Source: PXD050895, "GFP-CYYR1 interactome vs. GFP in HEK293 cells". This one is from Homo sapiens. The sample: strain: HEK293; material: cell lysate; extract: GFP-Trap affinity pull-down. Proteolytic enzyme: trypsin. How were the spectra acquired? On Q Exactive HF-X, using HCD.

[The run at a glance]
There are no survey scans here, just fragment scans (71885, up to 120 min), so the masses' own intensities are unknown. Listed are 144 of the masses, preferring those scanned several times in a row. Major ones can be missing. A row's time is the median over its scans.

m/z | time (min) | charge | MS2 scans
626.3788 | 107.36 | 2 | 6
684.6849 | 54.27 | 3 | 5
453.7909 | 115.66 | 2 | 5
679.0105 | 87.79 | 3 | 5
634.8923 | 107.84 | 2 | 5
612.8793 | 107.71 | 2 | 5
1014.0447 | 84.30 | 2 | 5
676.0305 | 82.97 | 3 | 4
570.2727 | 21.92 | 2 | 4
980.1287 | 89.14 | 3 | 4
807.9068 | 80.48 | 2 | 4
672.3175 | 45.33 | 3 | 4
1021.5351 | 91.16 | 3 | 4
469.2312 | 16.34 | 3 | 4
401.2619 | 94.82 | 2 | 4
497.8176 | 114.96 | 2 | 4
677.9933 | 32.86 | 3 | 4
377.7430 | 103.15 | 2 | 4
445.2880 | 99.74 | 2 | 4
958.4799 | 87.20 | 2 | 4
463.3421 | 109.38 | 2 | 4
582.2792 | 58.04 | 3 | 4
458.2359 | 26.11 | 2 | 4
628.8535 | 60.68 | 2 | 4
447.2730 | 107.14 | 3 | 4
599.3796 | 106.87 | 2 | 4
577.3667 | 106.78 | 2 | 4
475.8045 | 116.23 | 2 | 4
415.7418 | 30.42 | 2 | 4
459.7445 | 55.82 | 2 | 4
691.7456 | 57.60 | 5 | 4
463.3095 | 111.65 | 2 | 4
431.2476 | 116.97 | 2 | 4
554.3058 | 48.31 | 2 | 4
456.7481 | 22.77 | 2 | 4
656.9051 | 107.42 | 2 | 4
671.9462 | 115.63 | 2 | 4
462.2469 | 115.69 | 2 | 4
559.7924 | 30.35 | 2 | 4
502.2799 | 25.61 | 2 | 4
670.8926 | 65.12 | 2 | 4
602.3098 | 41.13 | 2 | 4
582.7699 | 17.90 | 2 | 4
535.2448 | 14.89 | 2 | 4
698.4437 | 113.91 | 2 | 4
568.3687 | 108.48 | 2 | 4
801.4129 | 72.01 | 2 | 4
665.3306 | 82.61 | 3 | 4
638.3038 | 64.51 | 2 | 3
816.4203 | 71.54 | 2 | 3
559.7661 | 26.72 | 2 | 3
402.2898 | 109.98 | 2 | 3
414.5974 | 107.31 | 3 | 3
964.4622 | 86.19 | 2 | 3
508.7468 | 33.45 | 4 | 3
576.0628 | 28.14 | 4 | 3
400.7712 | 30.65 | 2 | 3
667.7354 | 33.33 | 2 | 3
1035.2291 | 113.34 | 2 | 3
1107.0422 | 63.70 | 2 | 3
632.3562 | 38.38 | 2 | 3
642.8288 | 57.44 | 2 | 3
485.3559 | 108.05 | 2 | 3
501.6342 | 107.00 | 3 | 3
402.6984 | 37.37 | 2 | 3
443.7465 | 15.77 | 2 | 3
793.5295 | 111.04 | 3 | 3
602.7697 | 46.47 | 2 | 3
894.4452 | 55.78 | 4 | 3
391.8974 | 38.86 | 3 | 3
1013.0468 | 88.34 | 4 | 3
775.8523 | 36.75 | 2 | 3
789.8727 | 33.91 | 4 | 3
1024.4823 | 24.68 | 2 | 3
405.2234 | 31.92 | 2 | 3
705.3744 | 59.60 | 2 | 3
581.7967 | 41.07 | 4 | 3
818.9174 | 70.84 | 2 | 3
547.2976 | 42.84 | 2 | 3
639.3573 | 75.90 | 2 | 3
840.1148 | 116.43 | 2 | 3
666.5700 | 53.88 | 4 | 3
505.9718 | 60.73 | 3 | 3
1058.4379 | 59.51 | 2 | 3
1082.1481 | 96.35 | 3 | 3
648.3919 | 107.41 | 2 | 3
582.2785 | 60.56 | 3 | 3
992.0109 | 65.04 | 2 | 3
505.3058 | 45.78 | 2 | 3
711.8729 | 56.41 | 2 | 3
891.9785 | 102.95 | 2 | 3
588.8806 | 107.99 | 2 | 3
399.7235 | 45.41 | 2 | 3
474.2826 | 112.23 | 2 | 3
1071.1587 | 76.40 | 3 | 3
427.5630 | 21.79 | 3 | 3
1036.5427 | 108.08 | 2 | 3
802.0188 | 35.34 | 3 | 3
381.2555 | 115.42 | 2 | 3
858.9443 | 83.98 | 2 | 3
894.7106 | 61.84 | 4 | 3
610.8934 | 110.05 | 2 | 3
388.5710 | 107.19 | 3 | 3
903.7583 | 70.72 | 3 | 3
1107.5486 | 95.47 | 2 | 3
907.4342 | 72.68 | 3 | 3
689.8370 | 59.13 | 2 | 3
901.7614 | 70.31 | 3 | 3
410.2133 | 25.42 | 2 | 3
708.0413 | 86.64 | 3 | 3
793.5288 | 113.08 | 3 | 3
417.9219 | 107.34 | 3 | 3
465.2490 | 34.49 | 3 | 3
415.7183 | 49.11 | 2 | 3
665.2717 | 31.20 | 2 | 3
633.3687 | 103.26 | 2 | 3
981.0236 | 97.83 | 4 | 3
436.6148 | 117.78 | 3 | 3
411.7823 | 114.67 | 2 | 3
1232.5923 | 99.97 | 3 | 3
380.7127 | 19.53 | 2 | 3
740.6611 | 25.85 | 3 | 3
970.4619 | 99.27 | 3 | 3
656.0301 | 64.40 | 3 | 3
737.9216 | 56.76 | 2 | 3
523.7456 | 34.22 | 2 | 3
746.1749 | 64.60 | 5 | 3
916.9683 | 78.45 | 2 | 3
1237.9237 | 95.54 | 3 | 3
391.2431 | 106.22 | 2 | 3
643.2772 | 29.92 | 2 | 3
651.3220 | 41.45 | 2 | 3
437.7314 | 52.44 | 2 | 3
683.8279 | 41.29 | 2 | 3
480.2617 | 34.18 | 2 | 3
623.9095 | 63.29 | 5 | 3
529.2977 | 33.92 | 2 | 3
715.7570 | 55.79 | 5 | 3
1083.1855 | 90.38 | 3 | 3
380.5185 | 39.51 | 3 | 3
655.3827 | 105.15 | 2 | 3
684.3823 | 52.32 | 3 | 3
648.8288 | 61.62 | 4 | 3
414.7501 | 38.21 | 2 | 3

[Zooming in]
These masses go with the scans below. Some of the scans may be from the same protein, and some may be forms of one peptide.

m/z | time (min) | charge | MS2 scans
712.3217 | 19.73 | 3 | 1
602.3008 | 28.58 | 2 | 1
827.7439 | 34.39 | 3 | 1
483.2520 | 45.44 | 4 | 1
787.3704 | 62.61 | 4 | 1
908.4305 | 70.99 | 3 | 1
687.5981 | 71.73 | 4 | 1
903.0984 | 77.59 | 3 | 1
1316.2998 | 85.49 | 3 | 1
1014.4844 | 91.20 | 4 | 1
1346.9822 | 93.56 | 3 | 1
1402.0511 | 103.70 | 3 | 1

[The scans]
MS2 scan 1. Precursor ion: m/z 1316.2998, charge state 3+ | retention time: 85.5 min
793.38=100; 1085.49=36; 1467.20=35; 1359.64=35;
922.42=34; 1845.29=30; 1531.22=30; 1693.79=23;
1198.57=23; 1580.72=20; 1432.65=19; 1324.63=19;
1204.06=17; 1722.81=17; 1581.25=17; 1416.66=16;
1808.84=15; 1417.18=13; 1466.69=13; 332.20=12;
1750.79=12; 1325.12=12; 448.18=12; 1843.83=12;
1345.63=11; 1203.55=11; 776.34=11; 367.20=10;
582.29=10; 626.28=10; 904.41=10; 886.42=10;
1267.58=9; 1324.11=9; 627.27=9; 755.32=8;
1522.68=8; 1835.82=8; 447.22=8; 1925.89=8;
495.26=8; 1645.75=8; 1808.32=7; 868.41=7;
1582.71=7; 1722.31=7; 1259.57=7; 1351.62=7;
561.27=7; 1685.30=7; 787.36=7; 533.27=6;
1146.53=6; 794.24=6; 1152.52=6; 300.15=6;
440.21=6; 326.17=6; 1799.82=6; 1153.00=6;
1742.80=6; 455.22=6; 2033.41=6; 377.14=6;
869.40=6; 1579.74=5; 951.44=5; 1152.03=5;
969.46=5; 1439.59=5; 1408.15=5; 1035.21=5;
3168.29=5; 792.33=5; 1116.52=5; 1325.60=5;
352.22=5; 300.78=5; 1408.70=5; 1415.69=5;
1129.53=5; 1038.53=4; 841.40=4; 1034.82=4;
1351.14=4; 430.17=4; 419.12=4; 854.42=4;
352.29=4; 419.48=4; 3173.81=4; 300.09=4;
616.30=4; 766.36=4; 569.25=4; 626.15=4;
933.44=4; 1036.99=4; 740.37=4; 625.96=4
Proposed peptide: FIADGGPEVETIALQNNRENQAFSFLYEPNSQGYK (confidence 99%)
From: SURP and G-patch domain-containing protein 1 (SUGP1, Q8IWZ8)
Ion assignments: internal IAD = 300.15, internal PEV = 326.17, b3 = 332.20, y3 = 367.20, b4 = 447.22, y4 = 495.26, a6 = 533.27, b6 = 561.27, y5 = 582.29, y7-NH3 = 776.34, b8 = 787.36, y7 = 793.38, b9-H2O = 868.41, b9 = 886.42, y8-H2O = 904.41, y8 = 922.42, y9 = 1085.49, b11 = 1116.52, y19++ = 1146.53, y10 = 1198.57, y20++ = 1203.55, y21++ = 1267.58, y22++ = 1324.11, y11 = 1345.63, y23-NH3++ = 1351.14, y23++ = 1359.64, y12 = 1432.65, y25++ = 1466.69, y25++ isotope = 1467.20, y26-NH3++ = 1522.68, y26++ = 1531.22, y13 = 1579.74, y29-NH3++ = 1685.30, y29++ = 1693.79, y30++ = 1722.31, y30++ isotope = 1722.81, y32-NH3++ = 1799.82, y32++ = 1808.32, y33++ = 1843.83

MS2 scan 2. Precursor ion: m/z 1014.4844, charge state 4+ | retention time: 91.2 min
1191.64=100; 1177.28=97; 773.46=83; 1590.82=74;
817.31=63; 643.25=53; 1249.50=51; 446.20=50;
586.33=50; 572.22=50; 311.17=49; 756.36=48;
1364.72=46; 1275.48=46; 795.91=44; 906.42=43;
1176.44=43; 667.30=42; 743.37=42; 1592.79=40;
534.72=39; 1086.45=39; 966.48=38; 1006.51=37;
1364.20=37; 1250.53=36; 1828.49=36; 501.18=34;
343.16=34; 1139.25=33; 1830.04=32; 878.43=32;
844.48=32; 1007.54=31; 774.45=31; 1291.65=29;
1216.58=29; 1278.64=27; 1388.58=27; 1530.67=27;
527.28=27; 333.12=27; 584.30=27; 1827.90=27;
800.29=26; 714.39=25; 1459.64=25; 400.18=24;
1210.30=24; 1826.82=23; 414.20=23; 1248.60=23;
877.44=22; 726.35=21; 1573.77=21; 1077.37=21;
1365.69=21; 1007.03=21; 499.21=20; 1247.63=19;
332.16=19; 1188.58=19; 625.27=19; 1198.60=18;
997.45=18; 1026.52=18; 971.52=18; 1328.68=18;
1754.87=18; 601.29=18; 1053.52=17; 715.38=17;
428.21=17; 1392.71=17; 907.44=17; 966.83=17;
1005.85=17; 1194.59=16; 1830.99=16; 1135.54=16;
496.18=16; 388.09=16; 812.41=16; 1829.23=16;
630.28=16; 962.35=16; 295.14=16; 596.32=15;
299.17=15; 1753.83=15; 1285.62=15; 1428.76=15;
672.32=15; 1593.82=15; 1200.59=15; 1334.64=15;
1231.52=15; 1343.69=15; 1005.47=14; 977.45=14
Proposed peptide: NM(ox)AYTGYPTAYPAAAPAYNPSLYPTNSPSYAPATLLMK (confidence 90%)
From: Isoform 2 of Protein FAM168A (FAM168A, Q92567-2) (or a close relative)
Ion assignments: internal PAAA = 311.17, internal AYP = 332.16, b3 = 333.12, internal PTNS = 400.18, internal PAYN = 446.20, b4 = 496.18, y11++ = 596.32, internal PTAYPA = 601.29, internal PAYNPS = 630.28, y7 = 773.46, y15++ = 795.91, b7-NH3 = 800.29, b7 = 817.31, y8 = 844.48, y16++ = 877.44, y9 = 1007.54, b10 = 1086.45, y11 = 1191.64, b11-H2O = 1231.52, y23++ = 1248.60, b11 = 1249.50, y12 = 1278.64, y13 = 1392.71, y15-NH3 = 1573.77, y15 = 1590.82, b18-CH4SO = 1826.82

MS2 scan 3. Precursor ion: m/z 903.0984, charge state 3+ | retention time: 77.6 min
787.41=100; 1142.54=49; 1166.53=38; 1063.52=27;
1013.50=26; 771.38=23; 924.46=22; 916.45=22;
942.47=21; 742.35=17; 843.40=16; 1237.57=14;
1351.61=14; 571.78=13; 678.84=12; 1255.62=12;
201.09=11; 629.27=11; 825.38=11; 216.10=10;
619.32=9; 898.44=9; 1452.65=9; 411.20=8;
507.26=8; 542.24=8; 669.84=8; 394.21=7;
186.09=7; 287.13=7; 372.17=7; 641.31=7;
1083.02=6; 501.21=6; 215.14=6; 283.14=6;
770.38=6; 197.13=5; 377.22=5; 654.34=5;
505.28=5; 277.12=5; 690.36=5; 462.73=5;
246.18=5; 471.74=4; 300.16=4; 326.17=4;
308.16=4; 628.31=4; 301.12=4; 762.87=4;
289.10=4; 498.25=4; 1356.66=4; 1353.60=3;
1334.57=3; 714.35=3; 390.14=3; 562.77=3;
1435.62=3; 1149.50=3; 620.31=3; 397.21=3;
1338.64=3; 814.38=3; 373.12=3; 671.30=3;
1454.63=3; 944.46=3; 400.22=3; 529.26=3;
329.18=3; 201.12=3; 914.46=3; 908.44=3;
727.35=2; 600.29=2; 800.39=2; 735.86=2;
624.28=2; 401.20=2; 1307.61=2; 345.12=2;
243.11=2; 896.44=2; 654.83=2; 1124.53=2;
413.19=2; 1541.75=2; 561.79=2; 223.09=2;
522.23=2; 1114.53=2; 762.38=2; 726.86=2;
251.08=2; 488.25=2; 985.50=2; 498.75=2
Proposed peptide: AYHEQLTVAEITNACFEPANQMVK (confidence 99%)
From: Tubulin alpha-1C chain (TUBA1C, Q9BQE3)
Ion assignments: internal NA = 186.09, internal LT-H2O = 197.13, internal AE = 201.09, internal TV = 201.12, internal LT = 215.14, internal TN = 216.10, internal CF-CO = 223.09, internal NQ = 243.11, y2 = 246.18, internal CF = 251.08, internal FE = 277.12, internal PAN = 283.14, internal TNA = 287.13, internal NAC = 289.10, internal ITN = 329.18, b3 = 372.17, y3 = 377.22, internal TNAC = 390.14, y7++ = 394.21, internal ITNA = 400.22, internal TVAE = 401.20, internal PANQ = 411.20, b7-H2O++ = 413.19, b8-H2O++ = 462.73, b8++ = 471.74, y4-NH3 = 488.25, b9-H2O++ = 498.25, b4 = 501.21, y4 = 505.28, b9++ = 507.26, internal PANQM = 542.24, b10-H2O++ = 562.77, b10++ = 571.78, y5 = 619.32, b11++ = 628.31, b5 = 629.27, internal PANQMV = 641.31, b12-H2O++ = 669.84, b12++ = 678.84, y6 = 690.36, a6 = 714.35, b13-H2O++ = 726.86, b13-NH3++ = 727.35, b13++ = 735.86, b6 = 742.35, b14-H2O++ = 762.38, b14-NH3++ = 762.87, y7-NH3 = 770.38, b14++ = 771.38, y7 = 787.41, b15-NH3++ = 814.38, b7-H2O = 825.38, b7 = 843.40, y8-H2O = 898.44, y8 = 916.45, b8-H2O = 924.46, b8 = 942.47, b9 = 1013.50, y9 = 1063.52, b10-H2O = 1124.53, b10 = 1142.54, y10-NH3 = 1149.50, y10 = 1166.53, y11 = 1237.57, b11 = 1255.62, y12-NH3 = 1334.57, y12 = 1351.61, y13-NH3 = 1435.62, y13 = 1452.65, b14 = 1541.75

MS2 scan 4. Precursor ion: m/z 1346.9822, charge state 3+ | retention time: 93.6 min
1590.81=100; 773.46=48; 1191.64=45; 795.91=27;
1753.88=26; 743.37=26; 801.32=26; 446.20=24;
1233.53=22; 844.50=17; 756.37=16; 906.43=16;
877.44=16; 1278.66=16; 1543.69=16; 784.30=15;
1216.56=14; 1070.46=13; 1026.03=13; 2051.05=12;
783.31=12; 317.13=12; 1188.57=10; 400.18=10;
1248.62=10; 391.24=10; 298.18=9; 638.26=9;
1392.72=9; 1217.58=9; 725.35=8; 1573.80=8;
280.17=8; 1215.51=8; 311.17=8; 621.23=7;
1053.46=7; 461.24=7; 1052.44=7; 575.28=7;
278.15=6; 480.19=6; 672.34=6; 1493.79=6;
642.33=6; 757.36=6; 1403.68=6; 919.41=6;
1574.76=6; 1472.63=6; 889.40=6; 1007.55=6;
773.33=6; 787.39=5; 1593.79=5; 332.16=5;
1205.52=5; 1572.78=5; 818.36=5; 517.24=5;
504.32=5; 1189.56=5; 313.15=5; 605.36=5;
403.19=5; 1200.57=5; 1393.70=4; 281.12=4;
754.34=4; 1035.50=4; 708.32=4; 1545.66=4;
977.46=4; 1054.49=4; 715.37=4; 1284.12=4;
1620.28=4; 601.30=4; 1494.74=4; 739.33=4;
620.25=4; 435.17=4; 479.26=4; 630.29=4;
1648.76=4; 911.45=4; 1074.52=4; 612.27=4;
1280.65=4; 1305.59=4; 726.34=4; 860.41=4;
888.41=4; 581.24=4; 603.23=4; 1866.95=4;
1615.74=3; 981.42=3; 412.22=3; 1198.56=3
Against scan 2, the neutral mass is about 15.98 Da lighter. The peaks in common include scan 2's y9, y11, y12, y13, y15, y15++, y16++ and y23++. Shifted by that mass: that scan's b4 to 480.19, b7 to 801.32, b10 to 1070.46, b11 to 1233.53.
Proposed peptide: NMAYTGYPTAYPAAAPAYNPSLYPTNSPSYAPATLLMK (confidence 99%)
From: Isoform 2 of Protein FAM168A (FAM168A, Q92567-2) (or a close relative)
Ion assignments: y2 = 278.15, internal PSL-H2O = 280.17, internal PSL = 298.18, internal PAAA = 311.17, internal PTN = 313.15, b3 = 317.13, internal AYP = 332.16, y3 = 391.24, internal PTNS = 400.18, internal AYPA = 403.19, internal NPSL = 412.22, internal PAYN = 446.20, internal PSLY = 461.24, internal PAAAPA = 479.26, b4 = 480.19, y4 = 504.32, b5 = 581.24, internal PTAYPA = 601.30, y5 = 605.36, b6-H2O = 620.25, b6-NH3 = 621.23, internal PAYNPS = 630.29, b6 = 638.26, a7 = 773.33, y7 = 773.46, b7-H2O = 783.31, b7-NH3 = 784.30, y15-NH3++ = 787.39, y15++ = 795.91, b7 = 801.32, y8 = 844.50, y16++ = 877.44, b9-H2O = 981.42, y9 = 1007.55, y19++ = 1026.03, b10-H2O = 1052.44, b10 = 1070.46, y20-NH3++ = 1074.52, y11 = 1191.64, b11-H2O = 1215.51, b11 = 1233.53, y23++ = 1248.62, y12 = 1278.66, y24++ = 1284.12, y13 = 1392.72, b14 = 1472.63, y14 = 1493.79, b15 = 1543.69, y15-H2O = 1572.78, y15-NH3 = 1573.80, y15 = 1590.81, y16 = 1753.88, y17 = 1866.95, y19 = 2051.05

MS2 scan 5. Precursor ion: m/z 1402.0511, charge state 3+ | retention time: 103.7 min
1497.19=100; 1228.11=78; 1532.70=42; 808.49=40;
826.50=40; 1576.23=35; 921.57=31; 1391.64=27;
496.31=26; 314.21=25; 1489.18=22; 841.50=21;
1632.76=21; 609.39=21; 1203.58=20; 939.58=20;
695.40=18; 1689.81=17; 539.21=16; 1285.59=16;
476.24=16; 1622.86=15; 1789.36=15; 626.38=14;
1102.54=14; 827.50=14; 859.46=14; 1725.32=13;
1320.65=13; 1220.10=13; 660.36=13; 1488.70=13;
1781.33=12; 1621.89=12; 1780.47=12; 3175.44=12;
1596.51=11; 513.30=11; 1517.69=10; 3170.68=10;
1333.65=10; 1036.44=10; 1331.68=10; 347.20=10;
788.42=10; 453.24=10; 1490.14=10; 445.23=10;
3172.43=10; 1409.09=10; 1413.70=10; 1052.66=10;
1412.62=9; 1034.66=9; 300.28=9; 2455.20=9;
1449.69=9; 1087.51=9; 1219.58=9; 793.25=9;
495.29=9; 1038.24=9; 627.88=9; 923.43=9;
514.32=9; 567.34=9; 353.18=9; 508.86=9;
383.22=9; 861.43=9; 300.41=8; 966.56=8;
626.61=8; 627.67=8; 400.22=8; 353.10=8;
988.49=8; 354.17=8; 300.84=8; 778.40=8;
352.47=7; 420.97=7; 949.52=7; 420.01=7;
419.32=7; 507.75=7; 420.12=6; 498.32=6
Proposed peptide: TVLLSIQALLSAPNPDDPLANDVAEQWKTNEAQAIETAR via the M+1 peak (confidence 20%); TVLLSIQALLSAPN(deam)PDDPLANDVAEQWKTNEAQAIETAR (confidence 15%)
From: Ubiquitin-conjugating enzyme E2 N (UBE2N, P61088), if the peptide is right
Ion assignments under the best match: b3 = 314.21, y3 = 347.20, internal SIQA = 400.22, y4 = 476.24, b5-H2O = 496.31, b5 = 514.32, internal PNPDD = 539.21, b6-H2O = 609.39, y6 = 660.36, y7 = 788.42, b8-H2O = 808.49, b8 = 826.50, y8 = 859.46, b9-H2O = 921.57, y16++ = 923.43, b9 = 939.58, y9 = 988.49, b10-H2O = 1034.66, b10 = 1052.66, y19++ = 1087.51, y10 = 1102.54, y11 = 1203.58, y22-NH3++ = 1219.58, y22++ = 1228.11, y23++ = 1285.59, y12 = 1331.68, y25++ = 1391.64, y27-NH3++ = 1488.70, y27++ = 1497.19, y28++ = 1532.70, y29++ = 1576.23, y30++ = 1632.76, y22 = 2455.20

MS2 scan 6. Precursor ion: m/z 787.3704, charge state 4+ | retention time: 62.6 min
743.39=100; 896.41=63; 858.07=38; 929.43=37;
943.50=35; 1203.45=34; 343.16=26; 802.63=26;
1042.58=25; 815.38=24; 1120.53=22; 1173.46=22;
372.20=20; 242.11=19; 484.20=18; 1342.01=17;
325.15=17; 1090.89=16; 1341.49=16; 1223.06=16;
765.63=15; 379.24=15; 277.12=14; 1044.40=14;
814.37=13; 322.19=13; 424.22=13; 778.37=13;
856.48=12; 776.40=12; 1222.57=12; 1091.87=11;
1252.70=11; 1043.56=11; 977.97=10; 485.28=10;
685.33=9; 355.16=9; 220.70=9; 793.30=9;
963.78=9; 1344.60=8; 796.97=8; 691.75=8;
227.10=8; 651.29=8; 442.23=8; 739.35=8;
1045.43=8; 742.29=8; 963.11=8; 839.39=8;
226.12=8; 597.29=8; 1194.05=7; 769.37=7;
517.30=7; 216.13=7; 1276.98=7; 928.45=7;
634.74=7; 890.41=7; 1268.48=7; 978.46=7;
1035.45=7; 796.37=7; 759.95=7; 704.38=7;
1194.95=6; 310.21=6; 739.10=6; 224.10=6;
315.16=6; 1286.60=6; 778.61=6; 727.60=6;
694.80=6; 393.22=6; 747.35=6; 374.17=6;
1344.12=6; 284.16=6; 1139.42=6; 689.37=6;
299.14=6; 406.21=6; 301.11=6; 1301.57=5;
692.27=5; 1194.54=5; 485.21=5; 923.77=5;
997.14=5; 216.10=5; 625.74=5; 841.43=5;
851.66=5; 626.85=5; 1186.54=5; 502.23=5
Proposed peptide: GTTTVDGAGFGIDRPAELSKEDDEYEAFR (confidence 99%)
From: SURP and G-patch domain-containing protein 1 (SUGP1, Q8IWZ8)
Ion assignments: b3-H2O = 242.11, internal DGAG = 301.11, y2 = 322.19, b4-H2O = 343.16, y3 = 393.22, b5-H2O = 442.23, y10++ = 651.29, y5 = 685.33, y11++ = 694.80, y19+++ = 747.35, b23+++ = 778.37, y20+++ = 796.37, y6 = 814.37, y21+++ = 815.38, y23+++ = 858.07, y24+++ = 896.41, y25+++ = 929.43, y26+++ = 963.11, y16++ = 977.97, y19++ = 1120.53, y9 = 1173.46, y20++ = 1194.05, y21++ = 1222.57, b24-NH3++ = 1223.06, y23++ = 1286.60, y10 = 1301.57, y24++ = 1344.12

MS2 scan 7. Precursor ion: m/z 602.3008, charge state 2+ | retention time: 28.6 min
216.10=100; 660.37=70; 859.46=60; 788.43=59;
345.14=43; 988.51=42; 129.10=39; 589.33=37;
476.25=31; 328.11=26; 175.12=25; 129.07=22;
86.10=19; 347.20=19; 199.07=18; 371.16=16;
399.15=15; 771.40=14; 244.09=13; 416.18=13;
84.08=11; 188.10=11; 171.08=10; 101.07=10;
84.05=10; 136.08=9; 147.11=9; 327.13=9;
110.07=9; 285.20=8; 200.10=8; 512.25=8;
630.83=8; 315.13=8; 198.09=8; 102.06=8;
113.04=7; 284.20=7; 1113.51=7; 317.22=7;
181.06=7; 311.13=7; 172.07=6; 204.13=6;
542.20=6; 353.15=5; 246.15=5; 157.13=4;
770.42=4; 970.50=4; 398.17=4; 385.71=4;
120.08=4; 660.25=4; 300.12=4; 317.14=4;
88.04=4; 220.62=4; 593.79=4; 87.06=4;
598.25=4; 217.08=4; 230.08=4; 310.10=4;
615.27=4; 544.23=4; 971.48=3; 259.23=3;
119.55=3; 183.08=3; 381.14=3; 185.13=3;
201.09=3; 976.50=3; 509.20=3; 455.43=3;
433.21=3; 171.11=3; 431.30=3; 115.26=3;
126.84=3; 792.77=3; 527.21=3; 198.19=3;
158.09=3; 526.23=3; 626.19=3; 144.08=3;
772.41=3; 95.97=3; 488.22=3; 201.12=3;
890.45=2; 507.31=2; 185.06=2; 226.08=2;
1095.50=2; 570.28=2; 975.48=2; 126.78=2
Proposed peptide: TNEAQAIETAR (confidence 99%)
From: Ubiquitin-conjugating enzyme E2 N (UBE2N, P61088) (or a close relative)
Ion assignments: imm E-H2O = 84.05, imm L/I = 86.10, imm N = 87.06, imm Q = 101.07, imm E = 102.06, internal AI-CO = 157.13, y1-NH3 = 158.09, y1 = 175.12, internal EA-H2O = 183.08, internal AI = 185.13, a2 = 188.10, b2-H2O = 198.09, b2-NH3 = 199.07, internal AQ = 200.10, internal EA = 201.09, b2 = 216.10, internal NE-H2O = 226.08, internal NE = 244.09, y2 = 246.15, internal NEA = 315.13, a3 = 317.14, b3-H2O = 327.13, b3-NH3 = 328.11, b3 = 345.14, y3 = 347.20, y7-H2O++ = 385.71, b4-H2O = 398.17, b4-NH3 = 399.15, b4 = 416.18, y4 = 476.25, b5-H2O = 526.23, b5-NH3 = 527.21, b5 = 544.23, y5 = 589.33, p-NH3++ = 593.79, b6-NH3 = 598.25, b6 = 615.27, y6 = 660.37, y7-H2O = 770.42, y7-NH3 = 771.40, y7 = 788.43, y8 = 859.46, y9-H2O = 970.50, y9-NH3 = 971.48, y9 = 988.51

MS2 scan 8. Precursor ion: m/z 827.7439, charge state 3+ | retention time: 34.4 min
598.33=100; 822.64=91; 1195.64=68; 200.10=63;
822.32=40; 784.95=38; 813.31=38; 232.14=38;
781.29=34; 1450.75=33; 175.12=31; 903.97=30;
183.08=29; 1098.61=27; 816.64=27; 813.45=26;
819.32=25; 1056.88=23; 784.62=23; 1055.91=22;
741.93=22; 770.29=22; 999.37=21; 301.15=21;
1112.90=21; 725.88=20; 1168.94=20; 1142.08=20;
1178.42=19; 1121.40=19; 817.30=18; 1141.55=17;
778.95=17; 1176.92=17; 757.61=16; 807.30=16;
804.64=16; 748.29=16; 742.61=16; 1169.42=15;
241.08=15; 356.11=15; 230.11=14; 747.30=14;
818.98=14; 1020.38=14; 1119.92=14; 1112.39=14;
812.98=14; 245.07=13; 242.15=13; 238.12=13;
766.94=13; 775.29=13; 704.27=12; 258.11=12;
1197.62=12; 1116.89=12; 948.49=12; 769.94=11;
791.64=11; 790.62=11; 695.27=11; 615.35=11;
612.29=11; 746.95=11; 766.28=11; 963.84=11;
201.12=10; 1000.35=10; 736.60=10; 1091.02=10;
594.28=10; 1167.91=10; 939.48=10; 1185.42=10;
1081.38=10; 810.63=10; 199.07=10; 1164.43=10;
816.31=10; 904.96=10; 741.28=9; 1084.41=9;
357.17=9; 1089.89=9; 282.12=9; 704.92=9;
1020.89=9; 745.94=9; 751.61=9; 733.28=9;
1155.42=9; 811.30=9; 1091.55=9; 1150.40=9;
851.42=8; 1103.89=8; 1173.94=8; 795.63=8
Proposed peptide: AQTSTDAPTSAPSAPPSTPTPSAGKR (confidence 90%)
From: SURP and G-patch domain-containing protein 1 (SUGP1, Q8IWZ8)
Ion assignments: y1 = 175.12, b2-NH3 = 183.08, b2 = 200.10, b3 = 301.15, internal APTS = 357.17, y12++ = 598.33, y6 = 615.35, y15++ = 725.88, y8 = 813.45, y19++ = 903.97, y20++ = 939.48, y11 = 1098.61, y24++ = 1141.55, y12 = 1195.64, y15 = 1450.75

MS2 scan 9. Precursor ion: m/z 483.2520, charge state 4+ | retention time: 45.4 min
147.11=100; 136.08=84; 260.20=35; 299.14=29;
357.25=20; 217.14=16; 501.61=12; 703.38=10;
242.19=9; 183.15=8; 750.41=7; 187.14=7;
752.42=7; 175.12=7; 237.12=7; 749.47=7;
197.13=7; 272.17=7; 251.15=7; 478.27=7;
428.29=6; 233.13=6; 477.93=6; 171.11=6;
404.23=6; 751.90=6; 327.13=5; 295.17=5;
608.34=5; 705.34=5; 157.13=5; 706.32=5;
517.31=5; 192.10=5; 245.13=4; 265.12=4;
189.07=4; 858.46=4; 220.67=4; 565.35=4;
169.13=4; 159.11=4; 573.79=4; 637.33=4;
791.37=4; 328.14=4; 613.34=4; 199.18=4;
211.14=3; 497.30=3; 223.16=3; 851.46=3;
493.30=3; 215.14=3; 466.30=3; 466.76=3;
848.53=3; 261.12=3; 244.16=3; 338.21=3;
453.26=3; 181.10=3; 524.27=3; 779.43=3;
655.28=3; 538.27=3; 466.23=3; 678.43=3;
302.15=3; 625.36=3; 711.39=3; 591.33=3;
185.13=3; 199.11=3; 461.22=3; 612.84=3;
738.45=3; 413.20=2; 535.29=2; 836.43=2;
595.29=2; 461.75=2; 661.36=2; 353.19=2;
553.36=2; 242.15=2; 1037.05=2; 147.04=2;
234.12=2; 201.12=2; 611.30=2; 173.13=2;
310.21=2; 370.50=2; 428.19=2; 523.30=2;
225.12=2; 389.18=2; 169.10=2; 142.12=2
Proposed peptide: YYTPYQEHVALHAPIK (confidence 99%)
From: Isoform 2 of Zinc finger protein 618 (ZNF618, Q5T7W0-2)
Ion assignments: imm Y = 136.08, y1 = 147.11, internal AL-CO = 157.13, internal AP = 169.10, internal VA = 171.11, internal TP-H2O = 181.10, internal PI-CO = 183.15, internal AL = 185.13, internal TP = 199.11, internal PI = 211.14, internal PY-CO = 233.13, internal YT-CO = 237.12, y2-H2O = 242.19, y2 = 260.20, internal PY = 261.12, internal YT = 265.12, a2 = 299.14, b2 = 327.13, y3 = 357.25, internal PYQ = 389.18, b3 = 428.19, y4 = 428.29, y9++ = 493.30, y13+++ = 501.61, y14+++ = 535.29, y5 = 565.35, y11-H2O++ = 612.84, y11-NH3++ = 613.34, internal PYQEH = 655.28, y6 = 678.43, y12++ = 703.38, y7 = 749.47, y13++ = 751.90, y8 = 848.53
Likely also present: HLQVIFGHLAASR/3 at m/z 483.61, with y1 = 175.12, b2 = 251.15, y4 = 404.23, y5 = 517.31, y7 = 711.39, y8 = 858.46

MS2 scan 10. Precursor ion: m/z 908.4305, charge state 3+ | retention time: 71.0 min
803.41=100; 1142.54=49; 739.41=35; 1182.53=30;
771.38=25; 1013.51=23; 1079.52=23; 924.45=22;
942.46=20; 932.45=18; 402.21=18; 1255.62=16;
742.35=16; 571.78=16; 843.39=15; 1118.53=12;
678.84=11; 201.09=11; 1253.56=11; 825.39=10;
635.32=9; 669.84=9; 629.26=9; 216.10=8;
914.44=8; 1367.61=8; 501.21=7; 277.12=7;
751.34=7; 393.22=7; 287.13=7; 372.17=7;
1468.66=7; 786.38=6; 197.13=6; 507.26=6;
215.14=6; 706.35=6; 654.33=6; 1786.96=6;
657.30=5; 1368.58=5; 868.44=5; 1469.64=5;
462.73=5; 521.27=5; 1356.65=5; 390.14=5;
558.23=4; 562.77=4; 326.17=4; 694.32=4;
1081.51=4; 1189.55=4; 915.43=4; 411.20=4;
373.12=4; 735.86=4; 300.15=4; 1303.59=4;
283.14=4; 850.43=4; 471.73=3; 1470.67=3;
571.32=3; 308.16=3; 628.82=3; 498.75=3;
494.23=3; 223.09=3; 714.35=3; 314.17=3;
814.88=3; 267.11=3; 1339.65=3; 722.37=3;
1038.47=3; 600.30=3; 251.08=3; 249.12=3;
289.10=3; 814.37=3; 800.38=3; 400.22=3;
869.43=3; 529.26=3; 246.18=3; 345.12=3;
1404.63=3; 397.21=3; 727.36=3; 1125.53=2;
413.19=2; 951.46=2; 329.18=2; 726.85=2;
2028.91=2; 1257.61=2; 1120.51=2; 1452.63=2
Compared with scan 3, this peptide measures about 16.00 Da heavier. Recurring here: scan 3's b9++, b10, b10++, b11, b12++, b13++, b14++ and y2. Shifted by that mass: that scan's y3 to 393.22, y4 to 521.27, y5 to 635.32, y6 to 706.35, y7 to 803.41.
Proposed peptide: AYHEQLTVAEITNACFEPANQM(ox)VK (confidence 99%)
From: Tubulin alpha-1C chain (TUBA1C, Q9BQE3)
Ion assignments: internal LT-H2O = 197.13, internal AE = 201.09, internal LT = 215.14, internal TN = 216.10, internal CF-CO = 223.09, y2 = 246.18, internal FE-CO = 249.12, internal CF = 251.08, internal HE = 267.11, internal FE = 277.12, internal PAN = 283.14, internal TNA = 287.13, internal NAC = 289.10, internal VAE = 300.15, internal AEI = 314.17, internal ITN = 329.18, b3 = 372.17, internal NQM(ox) = 390.14, y3 = 393.22, internal ITNA = 400.22, y7++ = 402.21, internal PANQ = 411.20, b7-H2O++ = 413.19, b8-H2O++ = 462.73, b8++ = 471.73, b9-NH3++ = 498.75, b4 = 501.21, b9++ = 507.26, y4 = 521.27, internal YHEQ = 558.23, b10-H2O++ = 562.77, y5-CH4SO = 571.32, b10++ = 571.78, b5 = 629.26, y5 = 635.32, internal PANQM(ox)V = 657.30, b12-H2O++ = 669.84, b12++ = 678.84, y6 = 706.35, a6 = 714.35, b13-H2O++ = 726.85, b13-NH3++ = 727.36, b13++ = 735.86, y7-CH4SO = 739.41, b6 = 742.35, b14++ = 771.38, y7-NH3 = 786.38, y7 = 803.41, b15-NH3++ = 814.37, b15-NH3++ isotope = 814.88, b7-H2O = 825.39, b7 = 843.39, y8-H2O = 914.44, y8-NH3 = 915.43, b8-H2O = 924.45, y8 = 932.45, b8 = 942.46, b9 = 1013.51, y9 = 1079.52, y10-CH4SO = 1118.53, b10-NH3 = 1125.53, b10 = 1142.54, y10 = 1182.53, y11 = 1253.56, b11 = 1255.62, b12-NH3 = 1339.65, y12 = 1367.61, y13 = 1468.66

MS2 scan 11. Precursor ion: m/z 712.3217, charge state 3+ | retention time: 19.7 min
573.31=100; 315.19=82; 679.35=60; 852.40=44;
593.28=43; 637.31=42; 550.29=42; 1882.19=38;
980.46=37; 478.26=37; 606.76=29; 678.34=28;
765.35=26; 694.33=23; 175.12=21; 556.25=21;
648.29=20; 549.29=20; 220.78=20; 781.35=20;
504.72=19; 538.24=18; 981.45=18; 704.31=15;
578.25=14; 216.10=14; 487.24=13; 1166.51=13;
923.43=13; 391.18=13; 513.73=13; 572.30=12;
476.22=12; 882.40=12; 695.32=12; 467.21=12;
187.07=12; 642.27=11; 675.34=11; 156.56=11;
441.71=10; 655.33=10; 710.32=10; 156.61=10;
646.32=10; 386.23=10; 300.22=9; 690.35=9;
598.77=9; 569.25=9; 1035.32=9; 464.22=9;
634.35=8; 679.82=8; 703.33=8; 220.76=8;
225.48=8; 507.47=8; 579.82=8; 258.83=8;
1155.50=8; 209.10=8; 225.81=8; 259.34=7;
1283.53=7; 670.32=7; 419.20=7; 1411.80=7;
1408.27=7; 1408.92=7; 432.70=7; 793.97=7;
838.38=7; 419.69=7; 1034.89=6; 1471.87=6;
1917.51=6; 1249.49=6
Proposed peptide: AHRDTEATSGEGASQSNNFR (confidence 99%)
From: Isoform 2 of Zinc finger protein 618 (ZNF618, Q5T7W0-2) (or a close relative)
Ion assignments: y1 = 175.12, b2 = 209.10, internal GAS = 216.10, b7++ = 391.18, y3-NH3 = 419.20, b8-H2O++ = 432.70, b8++ = 441.71, b9-H2O++ = 476.22, b10-H2O++ = 504.72, b10++ = 513.73, b11-H2O++ = 569.25, b11++ = 578.25, b12++ = 606.76, y5 = 637.31, b13++ = 642.27, y14-H2O++ = 704.31, b6 = 710.32, y6 = 765.35, b7 = 781.35, y7 = 852.40, b8 = 882.40, y8 = 923.43, y9 = 980.46, b11 = 1155.50, y11 = 1166.51

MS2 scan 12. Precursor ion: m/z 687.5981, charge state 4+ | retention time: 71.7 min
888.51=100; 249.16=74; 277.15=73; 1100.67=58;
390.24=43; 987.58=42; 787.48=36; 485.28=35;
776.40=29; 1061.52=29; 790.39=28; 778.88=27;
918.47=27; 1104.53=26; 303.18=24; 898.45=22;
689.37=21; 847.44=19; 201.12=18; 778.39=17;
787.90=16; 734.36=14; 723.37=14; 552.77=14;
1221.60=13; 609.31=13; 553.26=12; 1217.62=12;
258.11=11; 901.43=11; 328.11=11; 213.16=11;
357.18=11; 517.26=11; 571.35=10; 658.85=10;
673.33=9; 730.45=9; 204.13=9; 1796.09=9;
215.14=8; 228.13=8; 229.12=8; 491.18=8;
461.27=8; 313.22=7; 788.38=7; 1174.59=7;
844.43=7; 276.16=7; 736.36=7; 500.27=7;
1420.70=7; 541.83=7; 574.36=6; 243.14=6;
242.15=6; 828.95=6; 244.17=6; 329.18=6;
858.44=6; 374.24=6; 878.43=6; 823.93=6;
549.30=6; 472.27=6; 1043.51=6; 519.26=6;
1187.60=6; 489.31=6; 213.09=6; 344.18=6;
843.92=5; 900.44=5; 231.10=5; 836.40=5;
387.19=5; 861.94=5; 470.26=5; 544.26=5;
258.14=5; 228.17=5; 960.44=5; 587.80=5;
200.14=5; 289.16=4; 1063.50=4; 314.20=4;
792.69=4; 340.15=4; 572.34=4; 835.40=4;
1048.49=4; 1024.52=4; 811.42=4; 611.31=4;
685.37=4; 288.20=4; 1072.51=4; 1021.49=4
Proposed peptide: VKTELPDDYIQEVIWQGEAKEEK (confidence 99%)
From: Isoform 2 of Zinc finger protein 618 (ZNF618, Q5T7W0-2) (or a close relative)
Ion assignments: b2 = 228.17, internal GEA = 258.11, y2-H2O = 258.14, y2 = 276.16, internal PDD = 328.11, internal EAK = 329.18, internal TEL = 344.18, internal QEV = 357.18, y3-H2O = 387.19, internal IQEV = 470.26, internal PDDY = 491.18, y9-NH3++ = 544.26, y9++ = 552.77, b5 = 571.35, b10++ = 587.80, y10++ = 609.31, y11++ = 658.85, y12++ = 723.37, y13-H2O++ = 778.39, y13-NH3++ = 778.88, y7 = 790.39, b8 = 898.45, y8-H2O = 900.44, y8-NH3 = 901.43, b9-H2O = 1043.51, b9 = 1061.52, b18++ = 1072.51, y9 = 1104.53, b10 = 1174.59, y10 = 1217.62

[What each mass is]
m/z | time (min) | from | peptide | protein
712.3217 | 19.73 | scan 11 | AHRDTEATSGEGASQSNNFR | ZNF618 (or a close relative)
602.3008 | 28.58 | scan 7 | TNEAQAIETAR | UBE2N (or a close relative)
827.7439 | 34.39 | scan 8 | AQTSTDAPTSAPSAPPSTPTPSAGKR | SUGP1
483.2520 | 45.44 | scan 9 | YYTPYQEHVALHAPIK | ZNF618
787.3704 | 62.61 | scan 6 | GTTTVDGAGFGIDRPAELSKEDDEYEAFR | SUGP1
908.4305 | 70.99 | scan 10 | AYHEQLTVAEITNACFEPANQM(ox)VK | TUBA1C
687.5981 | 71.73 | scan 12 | VKTELPDDYIQEVIWQGEAKEEK | ZNF618 (or a close relative)
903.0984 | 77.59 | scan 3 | AYHEQLTVAEITNACFEPANQMVK | TUBA1C
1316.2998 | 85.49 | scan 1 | FIADGGPEVETIALQNNRENQAFSFLYEPNSQGYK | SUGP1
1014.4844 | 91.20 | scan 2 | NM(ox)AYTGYPTAYPAAAPAYNPSLYPTNSPSYAPATLLMK | FAM168A (or a close relative)
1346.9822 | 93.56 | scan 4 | NMAYTGYPTAYPAAAPAYNPSLYPTNSPSYAPATLLMK | FAM168A (or a close relative)
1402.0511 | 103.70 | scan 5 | TVLLSIQALLSAPNPDDPLANDVAEQWKTNEAQAIETAR via the M+1 peak (only a guess) | UBE2N, if the peptide is right

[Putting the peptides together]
- Scans 1, 6 and 8: 3 peptides of SURP and G-patch domain-containing protein 1 (SUGP1, Q8IWZ8). These scans cover residues 99-124, 273-307 and 595-623 of its 645 residues.
- Scans 9, 11 and 12: 3 peptides of Isoform 2 of Zinc finger protein 618 (ZNF618, Q5T7W0-2). These scans cover residues 62-84, 136-155 and 255-270 of its 861 residues. 2 of the peptides could also come from a close relative.